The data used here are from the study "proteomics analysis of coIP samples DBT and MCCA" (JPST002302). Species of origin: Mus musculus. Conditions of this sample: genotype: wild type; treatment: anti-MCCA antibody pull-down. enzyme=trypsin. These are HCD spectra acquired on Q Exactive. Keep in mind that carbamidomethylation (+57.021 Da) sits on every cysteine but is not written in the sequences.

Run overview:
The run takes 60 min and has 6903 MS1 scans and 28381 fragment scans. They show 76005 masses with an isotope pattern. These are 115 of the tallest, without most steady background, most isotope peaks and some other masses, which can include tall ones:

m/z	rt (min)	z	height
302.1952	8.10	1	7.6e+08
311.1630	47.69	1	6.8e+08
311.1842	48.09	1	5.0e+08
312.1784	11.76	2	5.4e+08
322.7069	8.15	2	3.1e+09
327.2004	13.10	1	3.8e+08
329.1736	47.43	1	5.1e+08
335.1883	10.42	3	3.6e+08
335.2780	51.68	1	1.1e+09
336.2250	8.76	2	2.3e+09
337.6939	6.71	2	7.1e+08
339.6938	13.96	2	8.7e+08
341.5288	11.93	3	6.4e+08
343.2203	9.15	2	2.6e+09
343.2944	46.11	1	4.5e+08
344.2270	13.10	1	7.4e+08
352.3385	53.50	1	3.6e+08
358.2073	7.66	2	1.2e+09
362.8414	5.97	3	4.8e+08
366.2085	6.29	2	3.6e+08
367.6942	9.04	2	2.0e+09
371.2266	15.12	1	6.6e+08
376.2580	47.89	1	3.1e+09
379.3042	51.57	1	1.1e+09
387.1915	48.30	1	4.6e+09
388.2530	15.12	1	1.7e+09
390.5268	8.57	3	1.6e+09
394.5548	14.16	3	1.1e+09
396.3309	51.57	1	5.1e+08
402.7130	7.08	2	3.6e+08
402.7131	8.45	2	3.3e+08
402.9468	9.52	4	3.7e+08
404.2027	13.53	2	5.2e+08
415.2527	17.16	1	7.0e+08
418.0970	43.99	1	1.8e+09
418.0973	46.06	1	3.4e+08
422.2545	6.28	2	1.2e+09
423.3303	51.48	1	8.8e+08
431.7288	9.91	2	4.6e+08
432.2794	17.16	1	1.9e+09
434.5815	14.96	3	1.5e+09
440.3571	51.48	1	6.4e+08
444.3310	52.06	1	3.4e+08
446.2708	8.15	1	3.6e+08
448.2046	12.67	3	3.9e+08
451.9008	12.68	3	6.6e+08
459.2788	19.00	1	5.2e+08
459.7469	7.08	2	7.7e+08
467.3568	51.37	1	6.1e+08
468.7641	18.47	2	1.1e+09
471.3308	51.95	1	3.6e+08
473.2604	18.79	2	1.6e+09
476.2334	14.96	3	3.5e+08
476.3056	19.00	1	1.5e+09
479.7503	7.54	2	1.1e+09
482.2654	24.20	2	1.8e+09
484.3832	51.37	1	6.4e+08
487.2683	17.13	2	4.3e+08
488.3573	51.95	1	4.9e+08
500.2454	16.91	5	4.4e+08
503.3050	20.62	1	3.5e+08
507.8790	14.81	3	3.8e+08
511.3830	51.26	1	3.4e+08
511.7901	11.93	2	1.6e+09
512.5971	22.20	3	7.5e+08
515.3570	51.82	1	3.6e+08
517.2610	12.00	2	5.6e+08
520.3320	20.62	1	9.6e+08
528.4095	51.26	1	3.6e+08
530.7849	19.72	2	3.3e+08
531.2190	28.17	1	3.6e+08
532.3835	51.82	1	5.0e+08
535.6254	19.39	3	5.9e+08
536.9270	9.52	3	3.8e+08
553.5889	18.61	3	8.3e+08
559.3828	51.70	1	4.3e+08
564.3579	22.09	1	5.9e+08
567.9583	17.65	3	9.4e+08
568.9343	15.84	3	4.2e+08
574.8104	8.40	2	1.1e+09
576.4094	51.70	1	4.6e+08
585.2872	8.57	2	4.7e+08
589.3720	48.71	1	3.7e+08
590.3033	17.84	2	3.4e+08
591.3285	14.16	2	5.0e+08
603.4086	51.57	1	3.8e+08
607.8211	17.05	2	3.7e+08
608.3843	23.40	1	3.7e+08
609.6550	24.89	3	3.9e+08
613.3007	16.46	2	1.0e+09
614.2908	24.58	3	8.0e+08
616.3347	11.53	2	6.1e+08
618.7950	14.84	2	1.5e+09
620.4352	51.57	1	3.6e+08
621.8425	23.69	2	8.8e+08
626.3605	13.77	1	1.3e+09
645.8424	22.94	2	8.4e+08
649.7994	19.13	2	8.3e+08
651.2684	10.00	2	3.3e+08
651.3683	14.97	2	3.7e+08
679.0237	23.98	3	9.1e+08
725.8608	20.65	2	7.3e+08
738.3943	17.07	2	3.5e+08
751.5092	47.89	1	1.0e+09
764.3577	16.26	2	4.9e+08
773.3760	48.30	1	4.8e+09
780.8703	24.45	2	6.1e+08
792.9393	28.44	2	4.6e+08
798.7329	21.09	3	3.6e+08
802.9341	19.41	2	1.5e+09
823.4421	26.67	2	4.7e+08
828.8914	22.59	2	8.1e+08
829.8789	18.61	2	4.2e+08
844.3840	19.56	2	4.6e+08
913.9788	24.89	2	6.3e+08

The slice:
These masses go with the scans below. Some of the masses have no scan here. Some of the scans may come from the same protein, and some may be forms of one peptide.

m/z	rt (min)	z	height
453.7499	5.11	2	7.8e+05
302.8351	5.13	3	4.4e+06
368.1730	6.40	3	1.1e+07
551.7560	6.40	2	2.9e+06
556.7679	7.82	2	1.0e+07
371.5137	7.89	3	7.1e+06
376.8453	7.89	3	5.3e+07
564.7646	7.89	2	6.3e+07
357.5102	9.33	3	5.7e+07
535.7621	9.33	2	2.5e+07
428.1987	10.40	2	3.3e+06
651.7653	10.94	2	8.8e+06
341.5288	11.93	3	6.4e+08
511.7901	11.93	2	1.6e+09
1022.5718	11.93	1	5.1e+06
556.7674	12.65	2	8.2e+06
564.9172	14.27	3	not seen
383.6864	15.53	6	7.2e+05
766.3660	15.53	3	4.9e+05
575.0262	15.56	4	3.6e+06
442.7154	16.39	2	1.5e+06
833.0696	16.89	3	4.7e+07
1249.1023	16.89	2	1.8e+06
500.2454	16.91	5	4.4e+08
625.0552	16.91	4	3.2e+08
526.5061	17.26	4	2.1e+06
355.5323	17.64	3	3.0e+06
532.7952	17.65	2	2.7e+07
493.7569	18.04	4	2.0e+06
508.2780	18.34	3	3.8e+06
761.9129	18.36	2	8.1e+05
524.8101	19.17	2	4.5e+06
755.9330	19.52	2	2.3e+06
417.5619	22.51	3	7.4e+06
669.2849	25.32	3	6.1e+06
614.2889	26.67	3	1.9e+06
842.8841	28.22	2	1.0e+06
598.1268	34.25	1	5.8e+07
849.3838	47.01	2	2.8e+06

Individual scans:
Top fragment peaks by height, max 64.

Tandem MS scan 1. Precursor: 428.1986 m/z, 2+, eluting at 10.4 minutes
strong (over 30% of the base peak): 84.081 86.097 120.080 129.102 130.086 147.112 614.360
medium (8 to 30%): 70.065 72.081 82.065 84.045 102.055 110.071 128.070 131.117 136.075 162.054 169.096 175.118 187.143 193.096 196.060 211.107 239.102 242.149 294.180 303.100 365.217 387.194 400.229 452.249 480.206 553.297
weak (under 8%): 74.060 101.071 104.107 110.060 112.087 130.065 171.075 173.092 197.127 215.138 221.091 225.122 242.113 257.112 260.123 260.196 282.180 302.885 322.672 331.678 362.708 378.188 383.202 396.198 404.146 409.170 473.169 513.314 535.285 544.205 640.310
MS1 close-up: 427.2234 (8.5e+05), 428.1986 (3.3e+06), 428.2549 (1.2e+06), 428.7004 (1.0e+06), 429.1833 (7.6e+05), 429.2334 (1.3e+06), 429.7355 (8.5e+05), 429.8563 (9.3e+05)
Fragment assignments:
- 74.060: immonium T
- 84.045: immonium E-H2O
- 84.081: immonium K-NH3
- 102.055: immonium E
- 120.080: immonium F
- 128.070: a1+
- 129.102: y1-H2O+
- 130.086: y1-NH3+
- 147.112: y1+
- 239.102: b2-CH4SO+
- 242.113: int(TSA-H2O)
- 260.123: int(TSA)
- 294.180: y2+
- 303.100: b2+
- 365.217: y3+
- 396.198: parent-CH4SO++
- 404.146: b3+
- 452.249: y4+
- 473.169: b4-H2O+
- 535.285: y5-H2O+
- 544.205: b5-H2O+
- 553.297: y5+
Call: (+26)-EM(ox)TSAFK (confidence 90%)

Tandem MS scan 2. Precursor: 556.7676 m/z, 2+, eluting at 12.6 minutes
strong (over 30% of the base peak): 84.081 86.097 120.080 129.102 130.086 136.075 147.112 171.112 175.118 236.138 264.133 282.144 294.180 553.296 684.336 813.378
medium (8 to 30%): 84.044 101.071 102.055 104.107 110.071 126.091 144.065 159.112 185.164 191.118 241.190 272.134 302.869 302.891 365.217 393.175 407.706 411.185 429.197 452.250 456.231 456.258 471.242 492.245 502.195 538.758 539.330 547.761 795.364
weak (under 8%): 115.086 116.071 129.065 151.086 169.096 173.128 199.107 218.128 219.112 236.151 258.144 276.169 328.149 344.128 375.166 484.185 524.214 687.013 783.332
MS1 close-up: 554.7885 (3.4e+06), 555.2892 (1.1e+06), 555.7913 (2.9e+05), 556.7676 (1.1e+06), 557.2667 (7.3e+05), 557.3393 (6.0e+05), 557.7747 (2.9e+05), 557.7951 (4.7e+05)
Against scan 1, the neutral mass is about 257.14 Da heavier. The peaks in common include that scan's y1+, y2+, y3+, y4+ and y5+.
Fragment assignments:
- 84.044: immonium E-H2O
- 84.081: immonium K-NH3
- 102.055: a1+
- 120.080: immonium F
- 126.091: immonium K(ac)-NH3
- 129.102: y1-H2O+
- 130.086: y1-NH3+
- 147.112: y1+
- 276.169: y2-H2O+
- 282.144: b2-H2O+
- 294.180: y2+
- 365.217: y3+
- 411.185: b3-H2O+
- 429.197: b3+
- 452.250: y4+
- 492.245: y8++
- 547.761: parent-H2O++
- 553.296: y5+
- 684.336: y6+
- 795.364: y7-H2O+
- 813.378: y7+
Call: EK(ac)EMTSAFK (confidence 60%); or (ac)-EKEMTSAFK (confidence 35%)

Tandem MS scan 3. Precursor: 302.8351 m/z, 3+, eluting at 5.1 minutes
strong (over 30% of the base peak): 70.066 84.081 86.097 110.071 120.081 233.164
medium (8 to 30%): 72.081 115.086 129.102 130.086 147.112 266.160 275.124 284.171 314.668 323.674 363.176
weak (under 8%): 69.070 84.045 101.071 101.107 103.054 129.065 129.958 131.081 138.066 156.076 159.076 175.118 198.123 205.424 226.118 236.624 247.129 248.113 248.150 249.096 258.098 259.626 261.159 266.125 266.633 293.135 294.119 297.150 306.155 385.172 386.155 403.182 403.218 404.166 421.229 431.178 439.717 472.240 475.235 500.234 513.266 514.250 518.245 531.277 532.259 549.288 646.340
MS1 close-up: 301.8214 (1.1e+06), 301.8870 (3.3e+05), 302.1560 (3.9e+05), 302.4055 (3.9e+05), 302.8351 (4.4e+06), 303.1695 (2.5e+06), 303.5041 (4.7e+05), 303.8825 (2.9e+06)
Fragment assignments:
- 70.066: immonium P
- 84.045: immonium Q-NH3
- 84.081: immonium K-NH3
- 86.097: immonium L/I
- 101.071: immonium Q
- 101.107: immonium K
- 110.071: immonium H
- 120.081: immonium F
- 129.102: y1-H2O+
- 130.086: y1-NH3+
- 147.112: y1+
- 198.123: int(PQ-CO)
- 226.118: int(PQ)
- 233.164: a2+
- 247.129: int(HH-CO)
- 261.159: b2+
- 266.125: int(QH)
- 266.160: y2-H2O+
- 266.633: y4-NH3++
- 275.124: int(HH)
- 284.171: y2+
- 323.674: y5++
- 363.176: int(PQH)
- 403.182: int(QHH)
- 403.218: y3-H2O+
- 421.229: y3+
- 500.234: int(PQHH)
- 531.277: y4-H2O+
- 532.259: y4-NH3+
- 549.288: y4+
- 646.340: y5+
Call: FIPQHHK (confidence 99%)

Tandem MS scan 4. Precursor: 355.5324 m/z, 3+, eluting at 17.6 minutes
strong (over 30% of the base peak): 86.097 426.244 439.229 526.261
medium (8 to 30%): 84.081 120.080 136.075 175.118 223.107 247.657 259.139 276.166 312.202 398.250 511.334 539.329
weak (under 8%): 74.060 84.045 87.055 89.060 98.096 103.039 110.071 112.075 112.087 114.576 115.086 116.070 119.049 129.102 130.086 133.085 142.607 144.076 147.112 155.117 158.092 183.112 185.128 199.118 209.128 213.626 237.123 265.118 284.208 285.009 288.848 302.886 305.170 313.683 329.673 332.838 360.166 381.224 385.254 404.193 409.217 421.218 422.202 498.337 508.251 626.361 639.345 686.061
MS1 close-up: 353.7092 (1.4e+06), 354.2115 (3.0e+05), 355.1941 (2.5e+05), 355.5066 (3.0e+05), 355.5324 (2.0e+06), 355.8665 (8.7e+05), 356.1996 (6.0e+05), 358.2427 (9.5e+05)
Fragment assignments:
- 74.060: immonium T
- 86.097: immonium L/I
- 87.055: immonium N
- 112.087: immonium R-NH3
- 136.075: immonium Y
- 158.092: y1-NH3+
- 175.118: y1+
- 199.118: b1+
- 213.626: b3++
- 237.123: int(YT-CO)
- 259.139: y2-NH3+
- 265.118: int(YT)
- 276.166: y2+
- 284.208: a2+
- 305.170: b5-NH3++
- 312.202: b2+
- 313.683: b5++
- 398.250: a3+
- 409.217: b3-NH3+
- 421.218: y3-H2O+
- 422.202: y3-NH3+
- 426.244: b3+
- 439.229: y3+
- 508.251: y4-H2O+
- 511.334: a4+
- 526.261: y4+
- 539.329: b4+
- 626.361: b5+
- 639.345: y5+
Call: (ac)-RLNISYTR (confidence 90%)

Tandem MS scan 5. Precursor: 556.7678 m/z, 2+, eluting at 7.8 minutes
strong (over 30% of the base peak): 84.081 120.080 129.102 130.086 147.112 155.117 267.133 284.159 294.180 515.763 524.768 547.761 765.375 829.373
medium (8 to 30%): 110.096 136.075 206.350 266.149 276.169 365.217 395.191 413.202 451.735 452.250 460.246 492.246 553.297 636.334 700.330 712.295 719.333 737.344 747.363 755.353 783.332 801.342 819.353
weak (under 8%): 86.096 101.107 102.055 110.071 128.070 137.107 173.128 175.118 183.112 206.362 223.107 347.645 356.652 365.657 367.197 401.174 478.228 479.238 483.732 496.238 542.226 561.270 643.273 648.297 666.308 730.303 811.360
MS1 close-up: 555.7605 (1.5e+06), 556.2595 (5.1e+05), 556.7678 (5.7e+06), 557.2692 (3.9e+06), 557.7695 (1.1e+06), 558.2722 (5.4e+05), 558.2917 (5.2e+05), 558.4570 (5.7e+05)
Compared with scan 1, the neutral mass is about 257.14 Da heavier. Recurring here: that scan's y1+, y2+, y3+, y4+ and y5+.
Fragment assignments:
- 84.081: immonium K-NH3
- 101.107: immonium K
- 102.055: immonium E
- 120.080: immonium F
- 129.102: y1-H2O+
- 130.086: y1-NH3+
- 147.112: y1+
- 276.169: y2-H2O+
- 294.180: y2+
- 365.217: y3+
- 365.657: b6-H2O++
- 401.174: b7-H2O++
- 452.250: y4+
- 542.226: b4-H2O+
- 547.761: parent-H2O++
- 553.297: y5+
- 643.273: b5-H2O+
- 730.303: b6-H2O+
- 801.342: b7-H2O+
- 819.353: b7+
Call: (ac)-EKEMTSAFK (confidence 50%); or EK(ac)EMTSAFK (confidence 45%)

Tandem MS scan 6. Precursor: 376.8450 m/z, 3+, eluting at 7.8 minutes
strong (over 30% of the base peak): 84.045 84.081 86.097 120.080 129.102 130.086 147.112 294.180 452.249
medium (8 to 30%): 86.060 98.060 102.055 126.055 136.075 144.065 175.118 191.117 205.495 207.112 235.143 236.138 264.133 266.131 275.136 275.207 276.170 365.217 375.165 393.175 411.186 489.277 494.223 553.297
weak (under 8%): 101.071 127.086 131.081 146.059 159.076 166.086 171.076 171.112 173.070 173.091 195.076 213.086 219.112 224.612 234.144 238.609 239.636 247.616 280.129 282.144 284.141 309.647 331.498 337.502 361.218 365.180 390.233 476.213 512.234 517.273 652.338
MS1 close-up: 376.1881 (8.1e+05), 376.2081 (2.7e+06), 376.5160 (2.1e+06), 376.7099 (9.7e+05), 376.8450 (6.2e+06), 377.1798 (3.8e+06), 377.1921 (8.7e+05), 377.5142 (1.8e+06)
Against scan 1, this peptide measures about 273.13 Da heavier. Shared peaks include scan 1's y1+, y2+, y3+, y4+ and y5+.
Fragment assignments:
- 84.045: immonium E-H2O
- 84.081: immonium K-NH3
- 102.055: a1+
- 120.080: immonium F
- 129.102: y1-H2O+
- 130.086: y1-NH3+
- 147.112: y1+
- 276.170: y2-H2O+
- 282.144: b2-H2O+
- 294.180: y2+
- 365.217: y3+
- 411.186: b3-H2O+
- 452.249: y4+
- 512.234: b4-CH4SO+
- 553.297: y5+
Call: EK(ac)EM(ox)TSAFK (confidence 65%); or (ac)-EKEM(ox)TSAFK (confidence 35%)

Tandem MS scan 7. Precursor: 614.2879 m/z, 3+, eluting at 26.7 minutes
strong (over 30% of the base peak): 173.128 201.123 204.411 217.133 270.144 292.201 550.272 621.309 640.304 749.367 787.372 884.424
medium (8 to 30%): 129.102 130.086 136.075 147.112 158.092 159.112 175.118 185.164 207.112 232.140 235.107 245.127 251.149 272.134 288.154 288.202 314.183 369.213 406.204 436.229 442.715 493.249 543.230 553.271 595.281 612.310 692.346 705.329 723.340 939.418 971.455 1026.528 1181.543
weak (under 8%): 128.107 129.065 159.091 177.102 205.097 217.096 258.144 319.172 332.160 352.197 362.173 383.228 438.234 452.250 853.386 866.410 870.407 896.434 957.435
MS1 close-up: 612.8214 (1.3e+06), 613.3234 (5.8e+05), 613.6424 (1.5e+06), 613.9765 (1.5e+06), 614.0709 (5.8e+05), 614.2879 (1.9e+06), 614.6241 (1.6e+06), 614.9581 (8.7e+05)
Fragment assignments:
- 158.092: y1-NH3+
- 175.118: y1+
- 232.140: y2+
- 251.149: b2+
- 319.172: y3+
- 332.160: int(FSP)
- 352.197: b3+
- 362.173: b6++
- 406.204: y4+
- 442.715: y8++
- 553.271: y5+
- 595.281: b5+
- 640.304: y6+
- 705.329: b6-H2O+
- 723.340: b6+
- 787.372: y7+
- 853.386: b7-NH3+
- 866.410: y8-H2O+
- 870.407: b7+
- 884.424: y8+
- 957.435: b8+
- 971.455: y9+
Call: LHTQDQFSPFSFSSGR (confidence 99%)
Likely also present: SISISVAGGGGGFGAAGGFGGR, charge 3, m/z 613.64; its peaks: b2+ 201.123, b3+ 288.154, y4+ 436.229, y5+ 493.249, y6+ 550.272, y7+ 621.309, y8+ 692.346, y9+ 749.367, y10+ 896.434, y15+ 1181.543

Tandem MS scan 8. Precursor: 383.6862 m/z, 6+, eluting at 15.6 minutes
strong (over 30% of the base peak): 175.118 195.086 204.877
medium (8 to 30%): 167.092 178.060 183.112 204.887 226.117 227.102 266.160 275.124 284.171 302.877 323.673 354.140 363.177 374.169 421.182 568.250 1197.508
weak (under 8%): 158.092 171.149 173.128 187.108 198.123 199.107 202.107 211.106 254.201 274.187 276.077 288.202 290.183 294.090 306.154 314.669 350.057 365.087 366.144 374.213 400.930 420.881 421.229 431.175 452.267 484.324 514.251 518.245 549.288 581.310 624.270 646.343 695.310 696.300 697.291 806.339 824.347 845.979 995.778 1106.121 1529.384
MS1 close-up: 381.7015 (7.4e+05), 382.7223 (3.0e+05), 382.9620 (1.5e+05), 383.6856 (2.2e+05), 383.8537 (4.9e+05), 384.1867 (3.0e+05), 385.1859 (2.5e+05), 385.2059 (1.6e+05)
Compared with scan 3, this peptide measures about 1390.59 Da heavier. Shared peaks include scan 3's y2+, y3+, y4+, y5+ and y5++.
Fragment assignments:
- 167.092: a2+
- 195.086: b2+
- 266.160: y2-H2O+
- 284.171: y2+
- 323.673: y5++
- 354.140: int(HTD)
- 363.177: int(PQH)
- 374.169: int(PEF)
- 421.182: b4+
- 421.229: y3+
- 549.288: y4+
- 568.250: b5+
- 646.343: y5+
- 696.300: b13++
- 697.291: b6+
Call: GHPEFEAGNVHTDFIPQHHK (confidence 90%)

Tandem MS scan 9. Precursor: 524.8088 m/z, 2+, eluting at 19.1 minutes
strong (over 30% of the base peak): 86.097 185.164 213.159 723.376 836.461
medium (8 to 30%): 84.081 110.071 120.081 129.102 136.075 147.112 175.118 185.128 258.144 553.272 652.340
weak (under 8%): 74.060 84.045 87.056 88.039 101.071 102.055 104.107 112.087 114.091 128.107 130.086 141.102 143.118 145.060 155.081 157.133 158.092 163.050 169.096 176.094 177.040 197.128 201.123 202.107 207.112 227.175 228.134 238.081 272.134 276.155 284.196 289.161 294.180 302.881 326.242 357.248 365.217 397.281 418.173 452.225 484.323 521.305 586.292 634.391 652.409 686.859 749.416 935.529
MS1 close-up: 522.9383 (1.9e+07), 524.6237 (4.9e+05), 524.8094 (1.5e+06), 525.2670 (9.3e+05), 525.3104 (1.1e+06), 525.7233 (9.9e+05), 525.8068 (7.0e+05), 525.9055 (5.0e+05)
Fragment assignments:
- 74.060: immonium T
- 86.097: immonium L/I
- 87.056: immonium N
- 112.087: immonium R-NH3
- 136.075: immonium Y
- 157.133: int(IA-CO)
- 158.092: y1-NH3+
- 175.118: y1+
- 185.128: int(IA)
- 185.164: a2+
- 201.123: int(VT)
- 213.159: b2+
- 272.134: y2-NH3+
- 284.196: int(VIA)
- 289.161: y2+
- 326.242: b3+
- 397.281: b4+
- 452.225: y3+
- 553.272: y4+
- 652.340: y5+
- 723.376: y6+
- 836.461: y7+
- 935.529: y8+
Call: IVIAVTYNR (confidence 99%)

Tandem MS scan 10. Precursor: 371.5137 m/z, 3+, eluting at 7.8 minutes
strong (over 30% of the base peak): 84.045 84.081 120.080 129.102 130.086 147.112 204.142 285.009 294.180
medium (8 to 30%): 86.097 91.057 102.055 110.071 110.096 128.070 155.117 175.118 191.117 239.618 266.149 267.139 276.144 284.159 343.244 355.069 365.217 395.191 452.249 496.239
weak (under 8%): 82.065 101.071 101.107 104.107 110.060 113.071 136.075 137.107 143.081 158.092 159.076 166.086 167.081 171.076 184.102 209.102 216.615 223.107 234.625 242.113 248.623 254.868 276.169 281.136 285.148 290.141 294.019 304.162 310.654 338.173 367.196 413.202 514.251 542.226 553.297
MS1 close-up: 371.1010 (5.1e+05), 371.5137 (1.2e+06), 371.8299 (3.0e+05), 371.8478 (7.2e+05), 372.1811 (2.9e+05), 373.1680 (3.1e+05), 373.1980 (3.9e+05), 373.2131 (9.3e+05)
Relative to scan 1, the neutral mass is about 257.14 Da heavier. The peaks in common include scan 1's y1+, y2+, y3+, y4+ and y5+.
Fragment assignments:
- 84.045: immonium E-H2O
- 84.081: immonium K-NH3
- 101.107: immonium K
- 102.055: immonium E
- 120.080: immonium F
- 128.070: a1+
- 129.102: y1-H2O+
- 130.086: y1-NH3+
- 147.112: y1+
- 266.149: b2-H2O+
- 276.169: y2-H2O+
- 284.159: b2+
- 294.180: y2+
- 365.217: y3+
- 395.191: b3-H2O+
- 413.202: b3+
- 452.249: y4+
- 496.239: b4-CH4SO+
- 542.226: b4-H2O+
- 553.297: y5+
Call: (+26)-EKEM(ox)TSAFK (confidence 80%)

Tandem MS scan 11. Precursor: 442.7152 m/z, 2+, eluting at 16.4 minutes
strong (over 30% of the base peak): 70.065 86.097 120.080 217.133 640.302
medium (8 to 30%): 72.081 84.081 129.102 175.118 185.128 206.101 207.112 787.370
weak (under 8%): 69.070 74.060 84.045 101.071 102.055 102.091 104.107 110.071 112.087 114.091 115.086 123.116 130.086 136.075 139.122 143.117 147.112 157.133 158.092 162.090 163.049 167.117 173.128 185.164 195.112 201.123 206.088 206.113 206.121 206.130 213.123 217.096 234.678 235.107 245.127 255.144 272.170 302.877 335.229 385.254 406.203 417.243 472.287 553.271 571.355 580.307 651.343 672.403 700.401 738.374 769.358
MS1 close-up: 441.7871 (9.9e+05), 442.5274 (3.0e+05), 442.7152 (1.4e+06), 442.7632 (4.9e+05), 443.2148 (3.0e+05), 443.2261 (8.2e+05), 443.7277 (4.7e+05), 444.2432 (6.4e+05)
Compared with scan 7, the neutral mass is about 956.43 Da lighter. Recurring here: scan 7's y1+, y4+, y5+, y6+ and y7+.
Fragment assignments:
- 70.065: immonium P
- 112.087: immonium R-NH3
- 120.080: immonium F
- 158.092: y1-NH3+
- 175.118: y1+
- 207.112: int(FS-CO)
- 217.096: int(FS-H2O)
- 217.133: a2+
- 235.107: int(FS)
- 245.127: b2+
- 406.203: y4+
- 553.271: y5+
- 640.302: y6+
- 769.358: y7-H2O+
- 787.370: y7+
Call: PFSFSSGR (confidence 99%)

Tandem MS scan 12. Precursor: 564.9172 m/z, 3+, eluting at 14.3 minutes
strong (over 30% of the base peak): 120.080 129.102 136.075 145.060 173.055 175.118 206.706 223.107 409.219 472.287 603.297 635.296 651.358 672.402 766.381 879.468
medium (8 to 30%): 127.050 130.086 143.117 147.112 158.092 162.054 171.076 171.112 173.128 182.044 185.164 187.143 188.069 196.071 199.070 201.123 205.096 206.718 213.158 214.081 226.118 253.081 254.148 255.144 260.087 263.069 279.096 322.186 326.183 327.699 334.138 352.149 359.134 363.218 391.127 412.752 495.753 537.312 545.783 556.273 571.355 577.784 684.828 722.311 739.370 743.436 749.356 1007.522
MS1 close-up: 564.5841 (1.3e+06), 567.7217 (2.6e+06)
Fragment assignments:
- 120.080: immonium F
- 136.075: immonium Y
- 145.060: a2+
- 158.092: y1-NH3+
- 173.055: b2+
- 175.118: y1+
- 260.087: b3+
- 263.069: int(DM(ox))
- 279.096: int(YD)
- 322.186: y2+
- 326.183: y5++
- 391.127: int(DM(ox)Q)
- 409.219: y3+
- 495.753: y8-NH3++
- 537.312: y4+
- 545.783: y9-CH4SO++
- 577.784: y9++
- 603.297: y10-CH4SO++
- 635.296: y10++
- 651.358: y5+
- 749.356: y6-NH3+
- 766.381: y6+
- 879.468: y7+
- 1007.522: y8+
Call: DGSYDM(ox)QIDNKSFR picked at isotope +1 (confidence 99%)

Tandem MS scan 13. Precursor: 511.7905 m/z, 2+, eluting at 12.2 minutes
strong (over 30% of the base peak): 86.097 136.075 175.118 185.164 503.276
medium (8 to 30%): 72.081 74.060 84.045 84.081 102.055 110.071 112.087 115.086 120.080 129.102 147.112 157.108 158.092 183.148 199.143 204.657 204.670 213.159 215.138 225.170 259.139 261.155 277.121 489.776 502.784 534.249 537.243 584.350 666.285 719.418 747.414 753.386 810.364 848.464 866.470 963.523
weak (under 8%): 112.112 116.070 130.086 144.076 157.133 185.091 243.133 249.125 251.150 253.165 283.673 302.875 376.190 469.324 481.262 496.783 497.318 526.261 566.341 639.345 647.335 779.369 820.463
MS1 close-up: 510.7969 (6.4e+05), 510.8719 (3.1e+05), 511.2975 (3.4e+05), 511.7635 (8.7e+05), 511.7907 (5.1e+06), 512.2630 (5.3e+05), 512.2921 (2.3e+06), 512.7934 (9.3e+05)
Compared with scan 4, this peptide measures about 42.01 Da lighter. Shared peaks include scan 4's y1+, y4+ and y5+. Shifted by that mass: that scan's b4+ to 497.318, b5+ to 584.350.
Fragment assignments:
- 74.060: immonium T
- 86.097: immonium L/I
- 112.087: immonium R-NH3
- 136.075: immonium Y
- 157.108: y1-H2O+
- 158.092: y1-NH3+
- 175.118: y1+
- 253.165: b2-NH3+
- 259.139: y2-NH3+
- 283.673: b5-H2O++
- 469.324: a4+
- 497.318: b4+
- 502.784: parent-H2O++
- 503.276: parent-NH3++
- 526.261: y4+
- 566.341: b5-H2O+
- 584.350: b5+
- 639.345: y5+
- 719.418: a6+
- 747.414: b6+
- 753.386: y6+
- 820.463: a7+
- 848.464: b7+
- 866.470: y7+
Call: RLNISYTR (confidence 99%)

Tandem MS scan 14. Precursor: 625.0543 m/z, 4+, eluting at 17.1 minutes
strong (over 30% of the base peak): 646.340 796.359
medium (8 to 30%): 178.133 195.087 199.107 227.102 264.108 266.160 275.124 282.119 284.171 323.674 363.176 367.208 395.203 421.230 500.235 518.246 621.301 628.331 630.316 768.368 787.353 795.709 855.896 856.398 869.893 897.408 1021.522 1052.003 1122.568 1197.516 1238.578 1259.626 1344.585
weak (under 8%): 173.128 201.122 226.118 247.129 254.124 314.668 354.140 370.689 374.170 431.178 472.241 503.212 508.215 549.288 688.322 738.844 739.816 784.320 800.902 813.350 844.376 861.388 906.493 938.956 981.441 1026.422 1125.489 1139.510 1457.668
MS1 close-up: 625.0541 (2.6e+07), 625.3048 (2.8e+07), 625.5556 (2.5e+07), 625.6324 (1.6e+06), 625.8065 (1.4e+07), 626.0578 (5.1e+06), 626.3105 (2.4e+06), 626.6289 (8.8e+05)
Compared with scan 8, this peptide measures about 200.11 Da heavier. Shared peaks include scan 8's y2+, y3+, y4+, y5+ and y5++. Shifted by that mass, divided by the ion's charge: scan 8's b2+ to 395.203 (b4+ here), b4+ to 621.301 (b6+ here), b5+ to 768.368 (b7+ here), b6+ to 897.408 (b8+ here), b13++ to 796.359 (b15++ here).
Fragment assignments:
- 173.128: a2+
- 195.087: int(GH)
- 199.107: int(PE-CO)
- 201.122: b2+
- 226.118: int(PQ)
- 227.102: int(PE)
- 247.129: int(HH-CO)
- 264.108: int(SGH-H2O)
- 266.160: y2-H2O+
- 275.124: int(HH)
- 282.119: int(SGH)
- 284.171: y2+
- 323.674: y5++
- 354.140: int(HTD)
- 363.176: int(PQH)
- 367.208: a4+
- 374.170: int(PEF)
- 395.203: b4+
- 421.230: y3+
- 500.235: int(PQHH)
- 503.212: int(PEFE)
- 549.288: y4+
- 621.301: b6+
- 630.316: y10++
- 646.340: y5+
- 688.322: b13++
- 738.844: b14++
- 768.368: b7+
- 787.353: b15-H2O++
- 796.359: b15++
- 800.902: y14++
- 861.388: b16-NH3++
- 869.893: b16++
- 897.408: b8+
- 906.493: y7+
- 938.956: y16++
- 1021.522: y8+
- 1052.003: y18++
- 1122.568: y9+
- 1139.510: b11+
- 1238.578: b12+
- 1259.626: y10+
Call: LSGHPEFEAGNVHTDFIPQHHK (confidence 99%)

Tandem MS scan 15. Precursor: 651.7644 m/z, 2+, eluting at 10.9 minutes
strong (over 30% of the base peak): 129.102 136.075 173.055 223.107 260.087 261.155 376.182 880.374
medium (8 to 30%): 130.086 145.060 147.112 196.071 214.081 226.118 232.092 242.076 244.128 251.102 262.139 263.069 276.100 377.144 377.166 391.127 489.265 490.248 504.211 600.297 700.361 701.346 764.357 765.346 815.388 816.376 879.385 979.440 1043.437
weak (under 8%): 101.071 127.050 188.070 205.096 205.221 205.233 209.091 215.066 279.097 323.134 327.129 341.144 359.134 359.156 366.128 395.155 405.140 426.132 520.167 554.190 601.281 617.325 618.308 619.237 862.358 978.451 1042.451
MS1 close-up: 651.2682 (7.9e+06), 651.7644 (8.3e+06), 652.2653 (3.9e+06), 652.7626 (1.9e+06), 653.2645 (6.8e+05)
Fragment assignments:
- 101.071: immonium Q
- 129.102: y1-H2O+
- 130.086: y1-NH3+
- 136.075: immonium Y
- 145.060: a2+
- 147.112: y1+
- 173.055: b2+
- 223.107: int(SY-CO)
- 232.092: a3+
- 242.076: b3-H2O+
- 244.128: y2-H2O+
- 251.102: int(SY)
- 260.087: b3+
- 262.139: y2+
- 263.069: int(DM(ox))
- 276.100: int(M(ox)Q)
- 279.097: int(YD)
- 359.156: y3-H2O+
- 366.128: int(SYD)
- 377.166: y3+
- 391.127: int(DM(ox)Q)
- 405.140: b4-H2O+
- 426.132: int(YDM(ox))
- 490.248: y4+
- 504.211: int(DM(ox)QI)
- 520.167: b5-H2O+
- 554.190: int(YDM(ox)Q)
- 600.297: y5-H2O+
- 601.281: y5-NH3+
- 618.308: y5+
- 701.346: y6-CH4SO+
- 765.346: y6+
- 816.376: y7-CH4SO+
- 862.358: y7-H2O+
- 880.374: y7+
- 979.440: y8-CH4SO+
- 1043.437: y8+
Call: DGSYDM(ox)QIDN(deam)K (confidence 35%); or DGSYDM(ox)Q(deam)IDNK (confidence 35%); or DGSYDM(ox)QIDNK picked at isotope +1 (confidence 15%)

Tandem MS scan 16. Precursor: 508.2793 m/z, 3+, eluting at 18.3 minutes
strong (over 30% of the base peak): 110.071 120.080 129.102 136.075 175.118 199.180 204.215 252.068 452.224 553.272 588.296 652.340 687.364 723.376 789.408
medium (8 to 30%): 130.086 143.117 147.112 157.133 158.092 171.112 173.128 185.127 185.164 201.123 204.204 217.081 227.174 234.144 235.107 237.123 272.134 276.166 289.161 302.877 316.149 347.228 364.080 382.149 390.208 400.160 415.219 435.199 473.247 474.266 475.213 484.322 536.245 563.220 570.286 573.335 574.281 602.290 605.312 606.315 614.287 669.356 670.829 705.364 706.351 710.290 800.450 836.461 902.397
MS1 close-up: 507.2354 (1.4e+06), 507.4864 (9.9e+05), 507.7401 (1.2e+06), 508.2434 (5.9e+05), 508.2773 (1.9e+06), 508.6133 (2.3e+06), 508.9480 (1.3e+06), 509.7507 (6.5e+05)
Against scan 9, this peptide measures about 474.21 Da heavier. Shared peaks include that scan's y1+, y2+, y3+, y4+, y5+, y6+ and y7+. Moved by the same mass: scan 9's b2+ to 687.364 (b7+ here), b3+ to 800.450 (b8+ here).
Fragment assignments:
- 136.075: immonium Y
- 143.117: int(AV-CO)
- 157.133: int(IA-CO)
- 158.092: y1-NH3+
- 171.112: int(AV)
- 173.128: int(VT-CO)
- 175.118: y1+
- 185.127: int(IA)
- 201.123: int(VT)
- 272.134: y2-NH3+
- 289.161: y2+
- 316.149: int(SDI)
- 415.219: int(SDIV)
- 435.199: y3-NH3+
- 452.224: y3+
- 475.213: b5+
- 536.245: y4-NH3+
- 553.272: y4+
- 570.286: b6-H2O+
- 588.296: b6+
- 652.340: y5+
- 669.356: b7-H2O+
- 687.364: b7+
- 705.364: y6-H2O+
- 706.351: y6-NH3+
- 723.376: y6+
- 800.450: b8+
- 836.461: y7+
Call: SGKSDIVIAVTYNR (confidence 99%)

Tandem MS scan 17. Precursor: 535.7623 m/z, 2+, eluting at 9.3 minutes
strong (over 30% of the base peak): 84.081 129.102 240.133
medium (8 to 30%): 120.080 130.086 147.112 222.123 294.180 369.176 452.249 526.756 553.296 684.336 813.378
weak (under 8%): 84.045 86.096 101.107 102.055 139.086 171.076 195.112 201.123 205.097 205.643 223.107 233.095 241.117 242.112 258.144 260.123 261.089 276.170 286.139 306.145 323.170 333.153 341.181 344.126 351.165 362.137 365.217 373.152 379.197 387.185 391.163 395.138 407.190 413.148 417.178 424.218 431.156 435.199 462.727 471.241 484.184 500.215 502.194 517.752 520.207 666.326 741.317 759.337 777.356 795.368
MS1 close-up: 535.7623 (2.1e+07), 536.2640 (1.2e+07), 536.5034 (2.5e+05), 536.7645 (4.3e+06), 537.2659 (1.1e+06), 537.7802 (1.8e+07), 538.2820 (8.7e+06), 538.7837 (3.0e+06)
Relative to scan 1, this peptide measures about 215.13 Da heavier. The peaks in common include scan 1's y1+, y2+, y3+, y4+ and y5+.
Fragment assignments:
- 84.045: immonium E-H2O
- 84.081: immonium K-NH3
- 101.107: immonium K
- 102.055: a1+
- 120.080: immonium F
- 129.102: y1-H2O+
- 130.086: y1-NH3+
- 147.112: y1+
- 233.095: int(MT)
- 240.133: b2-H2O+
- 241.117: b2-NH3+
- 242.112: int(TSA-H2O)
- 258.144: b2+
- 260.123: int(TSA)
- 261.089: int(EM)
- 276.170: y2-H2O+
- 294.180: y2+
- 306.145: int(SAF)
- 344.126: int(EMT-H2O)
- 362.137: int(EMT)
- 365.217: y3+
- 369.176: b3-H2O+
- 387.185: b3+
- 391.163: int(MTSA)
- 407.190: y7++
- 452.249: y4+
- 462.727: y8-NH3++
- 471.241: y8++
- 500.215: b4-H2O+
- 526.756: parent-H2O++
- 553.296: y5+
- 666.326: y6-H2O+
- 684.336: y6+
- 759.337: b7-H2O+
- 795.368: y7-H2O+
- 813.378: y7+
Call: EKEMTSAFK (confidence 99%)

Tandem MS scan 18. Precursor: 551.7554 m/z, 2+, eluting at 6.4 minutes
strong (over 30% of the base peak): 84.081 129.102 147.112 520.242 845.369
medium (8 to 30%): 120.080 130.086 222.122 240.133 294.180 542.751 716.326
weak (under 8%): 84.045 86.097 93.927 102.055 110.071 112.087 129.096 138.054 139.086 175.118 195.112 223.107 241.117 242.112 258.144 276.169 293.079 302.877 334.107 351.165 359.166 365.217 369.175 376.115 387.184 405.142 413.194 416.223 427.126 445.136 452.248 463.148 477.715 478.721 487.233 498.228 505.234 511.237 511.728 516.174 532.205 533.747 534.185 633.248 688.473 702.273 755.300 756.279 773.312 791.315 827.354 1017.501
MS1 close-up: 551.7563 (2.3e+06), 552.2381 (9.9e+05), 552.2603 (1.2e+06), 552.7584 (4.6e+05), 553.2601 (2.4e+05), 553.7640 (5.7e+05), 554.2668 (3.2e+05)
Relative to scan 17, this peptide measures about 31.99 Da heavier. The peaks in common include that scan's b2+, b3+, y1+, y2+, y3+ and y4+. Shifted by that mass, divided by the ion's charge: scan 17's y6+ to 716.326, y7+ to 845.369, y8++ to 487.233.
Fragment assignments:
- 84.045: immonium E-H2O
- 84.081: immonium K-NH3
- 102.055: a1+
- 120.080: immonium F
- 129.102: y1-H2O+
- 130.086: y1-NH3+
- 147.112: y1+
- 240.133: b2-H2O+
- 241.117: b2-NH3+
- 258.144: b2+
- 276.169: y2-H2O+
- 293.079: int(EM(diox))
- 294.180: y2+
- 365.217: y3+
- 369.175: b3-H2O+
- 387.184: b3+
- 452.248: y4+
- 478.721: y8-NH3++
- 487.233: y8++
- 532.205: b4-H2O+
- 542.751: parent-H2O++
- 633.248: b5-H2O+
- 716.326: y6+
- 791.315: b7-H2O+
- 827.354: y7-H2O+
- 845.369: y7+
Call: EKEM(diox)TSAFK (confidence 90%)

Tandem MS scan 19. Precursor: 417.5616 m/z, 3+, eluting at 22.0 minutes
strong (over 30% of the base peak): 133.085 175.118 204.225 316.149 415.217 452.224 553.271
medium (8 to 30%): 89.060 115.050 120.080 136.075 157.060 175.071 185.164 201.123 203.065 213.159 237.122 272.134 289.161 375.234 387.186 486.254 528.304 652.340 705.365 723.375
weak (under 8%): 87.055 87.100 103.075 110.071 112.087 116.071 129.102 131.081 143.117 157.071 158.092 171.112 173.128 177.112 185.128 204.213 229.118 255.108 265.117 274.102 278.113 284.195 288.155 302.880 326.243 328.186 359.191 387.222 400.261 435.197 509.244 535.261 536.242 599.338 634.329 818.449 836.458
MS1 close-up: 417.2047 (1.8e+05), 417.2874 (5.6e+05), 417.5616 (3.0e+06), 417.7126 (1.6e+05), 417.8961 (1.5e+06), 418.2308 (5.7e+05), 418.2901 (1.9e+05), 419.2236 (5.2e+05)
Against scan 9, the neutral mass is about 202.06 Da heavier. Shared peaks include scan 9's y1+, y2+, y3+, y4+, y5+, y6+ and y7+. Moved by the same mass: scan 9's b2+ to 415.217 (b4+ here), b3+ to 528.304 (b5+ here), b4+ to 599.338 (b6+ here).
Fragment assignments:
- 87.055: immonium N
- 112.087: immonium R-NH3
- 136.075: immonium Y
- 143.117: int(AV-CO)
- 158.092: y1-NH3+
- 171.112: int(AV)
- 173.128: int(VT-CO)
- 175.071: a2+
- 175.118: y1+
- 185.128: int(IA)
- 185.164: int(IV-CO)
- 201.123: int(VT)
- 203.065: b2+
- 213.159: int(IV)
- 229.118: int(DI)
- 237.122: int(TY-CO)
- 265.117: int(TY)
- 272.134: y2-NH3+
- 278.113: int(YN)
- 284.195: int(VIA)
- 288.155: a3+
- 289.161: y2+
- 316.149: b3+
- 326.243: int(IVI)
- 328.186: int(DIV)
- 387.222: a4+
- 415.217: b4+
- 435.197: y3-NH3+
- 452.224: y3+
- 528.304: b5+
- 535.261: y4-H2O+
- 536.242: y4-NH3+
- 553.271: y4+
- 599.338: b6+
- 634.329: y5-H2O+
- 652.340: y5+
- 705.365: y6-H2O+
- 723.375: y6+
- 818.449: y7-H2O+
- 836.458: y7+
Call: SDIVIAVTYNR (confidence 99%)

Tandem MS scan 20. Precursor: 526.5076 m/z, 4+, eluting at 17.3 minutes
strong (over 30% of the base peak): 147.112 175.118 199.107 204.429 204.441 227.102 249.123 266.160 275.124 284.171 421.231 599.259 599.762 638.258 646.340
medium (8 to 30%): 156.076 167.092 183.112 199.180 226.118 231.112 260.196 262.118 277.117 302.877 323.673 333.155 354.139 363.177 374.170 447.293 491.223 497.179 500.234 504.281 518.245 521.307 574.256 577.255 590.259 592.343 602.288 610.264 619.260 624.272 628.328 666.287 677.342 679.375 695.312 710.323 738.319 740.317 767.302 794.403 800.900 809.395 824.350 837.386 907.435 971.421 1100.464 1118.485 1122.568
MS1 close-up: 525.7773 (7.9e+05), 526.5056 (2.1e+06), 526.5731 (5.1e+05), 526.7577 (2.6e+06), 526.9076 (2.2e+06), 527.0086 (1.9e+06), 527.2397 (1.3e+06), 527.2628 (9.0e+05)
Compared with scan 8, the neutral mass is about 194.07 Da lighter. Shared peaks include that scan's y2+, y3+, y5+ and y5++. Moved by the same mass, divided by the ion's charge: scan 8's b5+ to 374.170 (b3+ here), b13++ to 599.259 (b11++ here).
Fragment assignments:
- 147.112: y1+
- 199.107: a2+
- 227.102: b2+
- 266.160: y2-H2O+
- 284.171: y2+
- 323.673: y5++
- 354.139: int(HTD)
- 363.177: int(PQH)
- 374.170: b3+
- 421.231: y3+
- 491.223: b9++
- 500.234: int(PQHH)
- 574.256: b5+
- 590.259: b11-H2O++
- 599.259: b11++
- 599.762: b11++ isotope
- 646.340: y5+
- 800.900: y14++
- 1122.568: y9+
Call: PEFEAGNVHTDFIPQHHK (confidence 99%)

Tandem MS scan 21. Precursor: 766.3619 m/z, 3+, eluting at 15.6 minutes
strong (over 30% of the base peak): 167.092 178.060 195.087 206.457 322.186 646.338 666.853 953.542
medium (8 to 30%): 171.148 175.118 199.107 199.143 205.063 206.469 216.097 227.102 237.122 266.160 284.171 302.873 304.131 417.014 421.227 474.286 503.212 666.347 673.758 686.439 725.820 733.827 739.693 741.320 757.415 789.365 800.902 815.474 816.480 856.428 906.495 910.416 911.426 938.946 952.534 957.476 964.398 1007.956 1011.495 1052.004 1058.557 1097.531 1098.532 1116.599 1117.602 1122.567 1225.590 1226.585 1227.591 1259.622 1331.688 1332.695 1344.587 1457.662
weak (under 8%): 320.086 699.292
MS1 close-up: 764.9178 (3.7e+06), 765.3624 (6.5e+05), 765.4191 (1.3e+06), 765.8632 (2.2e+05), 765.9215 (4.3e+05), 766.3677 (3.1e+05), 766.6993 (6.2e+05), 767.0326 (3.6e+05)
The same neutral mass as scan 8, in a different charge state and at about the same time. The peaks in common include scan 8's b2+, y2+, y3+ and y5+.
Fragment assignments:
- 167.092: a2+
- 195.087: b2+
- 266.160: y2-H2O+
- 284.171: y2+
- 421.227: y3+
- 503.212: int(PEFE)
- 646.338: y5+
- 800.902: y14++
- 906.495: y7+
- 1052.004: y18++
- 1122.567: y9+
- 1259.622: y10+
Call: GHPEFEAGNVHTDFIPQHHK (confidence 90%)

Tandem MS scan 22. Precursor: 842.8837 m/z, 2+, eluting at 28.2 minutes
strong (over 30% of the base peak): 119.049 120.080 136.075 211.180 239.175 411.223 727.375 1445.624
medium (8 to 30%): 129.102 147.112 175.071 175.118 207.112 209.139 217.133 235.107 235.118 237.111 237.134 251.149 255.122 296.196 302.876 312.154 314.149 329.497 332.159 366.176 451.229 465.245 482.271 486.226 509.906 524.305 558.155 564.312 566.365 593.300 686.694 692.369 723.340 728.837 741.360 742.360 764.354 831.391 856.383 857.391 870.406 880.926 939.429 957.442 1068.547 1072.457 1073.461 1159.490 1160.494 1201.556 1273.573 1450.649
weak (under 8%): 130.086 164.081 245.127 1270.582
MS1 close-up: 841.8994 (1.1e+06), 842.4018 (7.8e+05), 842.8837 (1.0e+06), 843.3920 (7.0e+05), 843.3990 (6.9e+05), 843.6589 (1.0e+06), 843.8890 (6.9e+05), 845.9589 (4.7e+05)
Compared with scan 7, this peptide measures about 156.09 Da lighter. Shared peaks include that scan's b2+, b6+, b7+ and b8+.
Fragment assignments:
- 120.080: immonium F
- 251.149: b2+
- 723.340: b6+
- 870.406: b7+
- 939.429: b8-H2O+
- 957.442: b8+
- 1072.457: y10-H2O+
- 1073.461: y10-NH3+
- 1201.556: b10+
- 1270.582: b11-H2O+
Call: LHTQDQFSPFSFSSG (confidence 80%)

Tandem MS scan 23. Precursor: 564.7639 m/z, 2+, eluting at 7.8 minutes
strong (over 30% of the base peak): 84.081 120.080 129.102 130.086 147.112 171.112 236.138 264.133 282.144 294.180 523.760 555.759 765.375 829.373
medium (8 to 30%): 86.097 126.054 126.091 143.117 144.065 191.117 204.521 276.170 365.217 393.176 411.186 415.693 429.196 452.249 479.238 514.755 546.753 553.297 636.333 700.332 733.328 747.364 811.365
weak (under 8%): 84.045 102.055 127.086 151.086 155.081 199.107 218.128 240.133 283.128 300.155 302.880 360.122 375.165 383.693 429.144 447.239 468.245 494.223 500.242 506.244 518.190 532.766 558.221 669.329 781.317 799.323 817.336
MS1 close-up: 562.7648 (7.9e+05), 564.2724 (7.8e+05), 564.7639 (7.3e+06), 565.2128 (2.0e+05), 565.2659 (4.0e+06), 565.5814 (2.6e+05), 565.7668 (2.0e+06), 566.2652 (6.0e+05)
Against scan 17, the neutral mass is about 58.00 Da heavier. Shared peaks include that scan's y1+, y2+, y3+, y4+ and y5+.
Fragment assignments:
- 84.045: immonium E-H2O
- 84.081: immonium K-NH3
- 102.055: immonium E
- 120.080: immonium F
- 129.102: y1-H2O+
- 130.086: y1-NH3+
- 144.065: a1+
- 147.112: y1+
- 276.170: y2-H2O+
- 282.144: b2-H2O+
- 283.128: b2-NH3+
- 294.180: y2+
- 300.155: b2+
- 365.217: y3+
- 411.186: b3-H2O+
- 429.196: b3+
- 447.239: y8-CH4SO++
- 452.249: y4+
- 479.238: y8++
- 532.766: parent-CH4SO++
- 553.297: y5+
- 555.759: parent-H2O++
- 558.221: b4-H2O+
- 636.333: y6-CH4SO+
- 700.332: y6+
- 765.375: y7-CH4SO+
- 811.365: y7-H2O+
- 817.336: b7-H2O+
- 829.373: y7+
Call: (ac)-EKEM(ox)TSAFK (confidence 90%); or EK(ac)EM(ox)TSAFK (confidence 5%)

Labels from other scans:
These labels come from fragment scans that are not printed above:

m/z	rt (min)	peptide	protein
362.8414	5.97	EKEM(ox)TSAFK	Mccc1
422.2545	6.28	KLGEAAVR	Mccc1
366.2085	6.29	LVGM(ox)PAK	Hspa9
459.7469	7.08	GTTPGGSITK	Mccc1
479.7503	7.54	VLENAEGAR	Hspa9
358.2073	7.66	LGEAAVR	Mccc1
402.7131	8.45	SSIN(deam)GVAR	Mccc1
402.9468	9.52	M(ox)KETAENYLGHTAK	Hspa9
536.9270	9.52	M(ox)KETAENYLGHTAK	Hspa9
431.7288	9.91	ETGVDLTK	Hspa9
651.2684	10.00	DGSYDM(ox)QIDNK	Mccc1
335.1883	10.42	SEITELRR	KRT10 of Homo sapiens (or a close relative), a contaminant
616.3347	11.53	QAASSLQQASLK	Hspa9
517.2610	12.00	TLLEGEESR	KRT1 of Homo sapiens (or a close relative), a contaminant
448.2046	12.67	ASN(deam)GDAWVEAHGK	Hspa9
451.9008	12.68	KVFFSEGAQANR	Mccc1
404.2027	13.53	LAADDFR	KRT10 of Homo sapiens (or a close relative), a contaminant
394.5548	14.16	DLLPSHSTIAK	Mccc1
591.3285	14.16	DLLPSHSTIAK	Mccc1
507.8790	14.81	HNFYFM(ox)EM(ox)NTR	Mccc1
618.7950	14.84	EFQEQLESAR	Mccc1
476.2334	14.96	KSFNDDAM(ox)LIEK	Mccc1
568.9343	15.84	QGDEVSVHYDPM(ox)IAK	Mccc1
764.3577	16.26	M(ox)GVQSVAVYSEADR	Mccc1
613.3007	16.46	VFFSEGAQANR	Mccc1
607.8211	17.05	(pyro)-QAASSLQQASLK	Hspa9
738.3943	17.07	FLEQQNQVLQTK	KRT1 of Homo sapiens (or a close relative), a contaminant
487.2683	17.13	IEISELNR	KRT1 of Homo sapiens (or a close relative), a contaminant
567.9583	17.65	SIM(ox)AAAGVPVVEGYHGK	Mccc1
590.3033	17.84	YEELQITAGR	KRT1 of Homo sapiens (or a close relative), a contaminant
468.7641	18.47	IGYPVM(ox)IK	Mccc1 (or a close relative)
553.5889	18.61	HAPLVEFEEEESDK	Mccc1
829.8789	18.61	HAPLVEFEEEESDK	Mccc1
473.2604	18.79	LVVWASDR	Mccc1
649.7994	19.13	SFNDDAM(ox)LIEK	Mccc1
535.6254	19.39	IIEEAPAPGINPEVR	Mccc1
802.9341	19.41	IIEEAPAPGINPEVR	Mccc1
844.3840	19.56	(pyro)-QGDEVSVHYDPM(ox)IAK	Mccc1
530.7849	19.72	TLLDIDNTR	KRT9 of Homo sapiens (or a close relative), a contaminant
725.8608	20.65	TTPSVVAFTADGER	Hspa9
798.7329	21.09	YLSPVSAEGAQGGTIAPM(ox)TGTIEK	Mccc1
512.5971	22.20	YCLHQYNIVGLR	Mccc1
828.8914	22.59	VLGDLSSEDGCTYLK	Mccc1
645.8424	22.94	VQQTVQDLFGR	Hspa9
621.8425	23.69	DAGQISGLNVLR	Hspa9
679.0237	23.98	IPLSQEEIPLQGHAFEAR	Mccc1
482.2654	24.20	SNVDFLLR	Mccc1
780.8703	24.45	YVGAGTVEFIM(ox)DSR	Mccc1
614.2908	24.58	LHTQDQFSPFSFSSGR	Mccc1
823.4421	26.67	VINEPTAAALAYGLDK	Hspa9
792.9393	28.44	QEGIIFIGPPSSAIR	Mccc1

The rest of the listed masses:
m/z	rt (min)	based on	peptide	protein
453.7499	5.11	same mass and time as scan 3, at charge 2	FIPQHHK	Mccc1
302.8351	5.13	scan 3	FIPQHHK	Mccc1
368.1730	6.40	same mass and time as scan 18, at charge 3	EKEM(diox)TSAFK	Mccc1
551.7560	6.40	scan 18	EKEM(diox)TSAFK	Mccc1
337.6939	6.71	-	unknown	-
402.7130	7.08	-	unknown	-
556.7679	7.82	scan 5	(ac)-EKEMTSAFK (site uncertain)	Mccc1
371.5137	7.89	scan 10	(+26)-EKEM(ox)TSAFK (uncertain)	Mccc1, if the peptide is right
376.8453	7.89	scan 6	EK(ac)EM(ox)TSAFK (site uncertain)	Mccc1
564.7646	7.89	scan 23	(ac)-EKEM(ox)TSAFK (site uncertain)	Mccc1
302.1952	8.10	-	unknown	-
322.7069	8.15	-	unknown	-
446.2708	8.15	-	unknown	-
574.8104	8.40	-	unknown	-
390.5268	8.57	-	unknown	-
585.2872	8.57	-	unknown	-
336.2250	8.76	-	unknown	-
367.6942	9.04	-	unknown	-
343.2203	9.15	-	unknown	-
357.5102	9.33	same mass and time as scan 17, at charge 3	EKEMTSAFK	Mccc1
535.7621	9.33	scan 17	EKEMTSAFK	Mccc1
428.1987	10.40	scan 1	(+26)-EM(ox)TSAFK	Mccc1
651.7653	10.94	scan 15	DGSYDM(ox)QIDN(deam)K (modification uncertain)	Mccc1
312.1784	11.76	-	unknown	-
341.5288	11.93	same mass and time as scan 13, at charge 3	RLNISYTR	Mccc1
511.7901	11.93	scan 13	RLNISYTR	Mccc1
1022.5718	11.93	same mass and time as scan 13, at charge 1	RLNISYTR	Mccc1
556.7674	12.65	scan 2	EK(ac)EMTSAFK (site uncertain)	Mccc1
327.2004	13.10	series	likely a PEG-type polymer or detergent, in a series with steps of C2H4O	-
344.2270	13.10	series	likely a PEG-type polymer or detergent, in a series with steps of C2H4O	-
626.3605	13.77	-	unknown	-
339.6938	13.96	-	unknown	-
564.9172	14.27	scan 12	DGSYDM(ox)QIDNKSFR picked at isotope +1	Mccc1
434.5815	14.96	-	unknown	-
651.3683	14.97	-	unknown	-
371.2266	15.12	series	likely a PEG-type polymer or detergent, in a series with steps of C2H4O	-
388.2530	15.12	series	likely a PEG-type polymer or detergent, in a series with steps of C2H4O	-
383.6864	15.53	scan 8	GHPEFEAGNVHTDFIPQHHK	Mccc1
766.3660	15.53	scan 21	GHPEFEAGNVHTDFIPQHHK	Mccc1
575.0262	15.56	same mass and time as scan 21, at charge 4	GHPEFEAGNVHTDFIPQHHK	Mccc1
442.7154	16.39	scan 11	PFSFSSGR	Mccc1
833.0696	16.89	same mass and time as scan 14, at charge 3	LSGHPEFEAGNVHTDFIPQHHK	Mccc1
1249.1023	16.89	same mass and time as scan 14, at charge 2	LSGHPEFEAGNVHTDFIPQHHK	Mccc1
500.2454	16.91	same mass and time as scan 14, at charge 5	LSGHPEFEAGNVHTDFIPQHHK	Mccc1
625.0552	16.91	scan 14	LSGHPEFEAGNVHTDFIPQHHK	Mccc1
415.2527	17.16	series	likely a PEG-type polymer or detergent, in a series with steps of C2H4O	-
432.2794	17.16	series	likely a PEG-type polymer or detergent, in a series with steps of C2H4O	-
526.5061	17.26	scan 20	PEFEAGNVHTDFIPQHHK	Mccc1
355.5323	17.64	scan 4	(ac)-RLNISYTR	Mccc1
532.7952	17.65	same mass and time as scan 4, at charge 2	(ac)-RLNISYTR	Mccc1
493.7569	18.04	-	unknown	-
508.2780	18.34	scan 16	SGKSDIVIAVTYNR	Mccc1
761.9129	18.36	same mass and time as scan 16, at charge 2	SGKSDIVIAVTYNR	Mccc1
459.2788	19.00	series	likely a PEG-type polymer or detergent, in a series with steps of C2H4O	-
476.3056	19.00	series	likely a PEG-type polymer or detergent, in a series with steps of C2H4O	-
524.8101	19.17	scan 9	IVIAVTYNR	Mccc1
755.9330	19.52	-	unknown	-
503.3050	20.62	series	likely a PEG-type polymer or detergent, in a series with steps of C2H4O	-
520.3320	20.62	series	likely a PEG-type polymer or detergent, in a series with steps of C2H4O	-
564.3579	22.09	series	likely a PEG-type polymer or detergent, in a series with steps of C2H4O	-
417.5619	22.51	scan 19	SDIVIAVTYNR	Mccc1
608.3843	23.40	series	likely a PEG-type polymer or detergent, in a series with steps of C2H4O	-
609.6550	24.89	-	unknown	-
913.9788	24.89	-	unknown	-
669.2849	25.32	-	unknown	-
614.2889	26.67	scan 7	LHTQDQFSPFSFSSGR	Mccc1
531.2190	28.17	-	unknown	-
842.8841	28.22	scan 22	LHTQDQFSPFSFSSG (uncertain)	Mccc1, if the peptide is right
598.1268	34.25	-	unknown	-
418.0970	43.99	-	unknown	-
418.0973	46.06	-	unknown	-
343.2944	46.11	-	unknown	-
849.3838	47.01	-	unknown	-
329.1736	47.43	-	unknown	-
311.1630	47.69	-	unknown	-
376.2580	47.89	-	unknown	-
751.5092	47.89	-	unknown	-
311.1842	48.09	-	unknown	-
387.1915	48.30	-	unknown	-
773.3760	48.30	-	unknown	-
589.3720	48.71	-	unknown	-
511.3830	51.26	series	likely a PEG-type polymer or detergent, in a series with steps of C2H4O	-
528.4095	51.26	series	likely a PEG-type polymer or detergent, in a series with steps of C2H4O	-
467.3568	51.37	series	likely a PEG-type polymer or detergent, in a series with steps of C2H4O	-
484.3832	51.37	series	likely a PEG-type polymer or detergent, in a series with steps of C2H4O	-
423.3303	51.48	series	likely a PEG-type polymer or detergent, in a series with steps of C2H4O	-
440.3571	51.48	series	likely a PEG-type polymer or detergent, in a series with steps of C2H4O	-
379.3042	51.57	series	likely a PEG-type polymer or detergent, in a series with steps of C2H4O	-
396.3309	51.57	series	likely a PEG-type polymer or detergent, in a series with steps of C2H4O	-
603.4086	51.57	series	likely a PEG-type polymer or detergent, in a series with steps of C2H4O	-
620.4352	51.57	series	likely a PEG-type polymer or detergent, in a series with steps of C2H4O	-
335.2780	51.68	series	likely a PEG-type polymer or detergent, in a series with steps of C2H4O	-
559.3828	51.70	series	likely a PEG-type polymer or detergent, in a series with steps of C2H4O	-
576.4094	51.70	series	likely a PEG-type polymer or detergent, in a series with steps of C2H4O	-
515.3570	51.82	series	likely a PEG-type polymer or detergent, in a series with steps of C2H4O	-
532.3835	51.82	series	likely a PEG-type polymer or detergent, in a series with steps of C2H4O	-
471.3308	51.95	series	likely a PEG-type polymer or detergent, in a series with steps of C2H4O	-
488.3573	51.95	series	likely a PEG-type polymer or detergent, in a series with steps of C2H4O	-
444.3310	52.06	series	likely a PEG-type polymer or detergent, in a series with steps of C2H4O	-
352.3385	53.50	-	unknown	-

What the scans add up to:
- Scans 1, 2, 3, 4, 5, 6, 7, 8, 9, 11, 12, 13, 14, 15, 16, 17, 18, 19, 20, 21 and 23: 14 peptides of Methylcrotonoyl-CoA carboxylase subunit alpha, mitochondrial (Mccc1, Q99MR8). These scans cover residues 469-490, 515-547 and 553-580 of its 717 residues. Scans 10 and 22 may belong here too.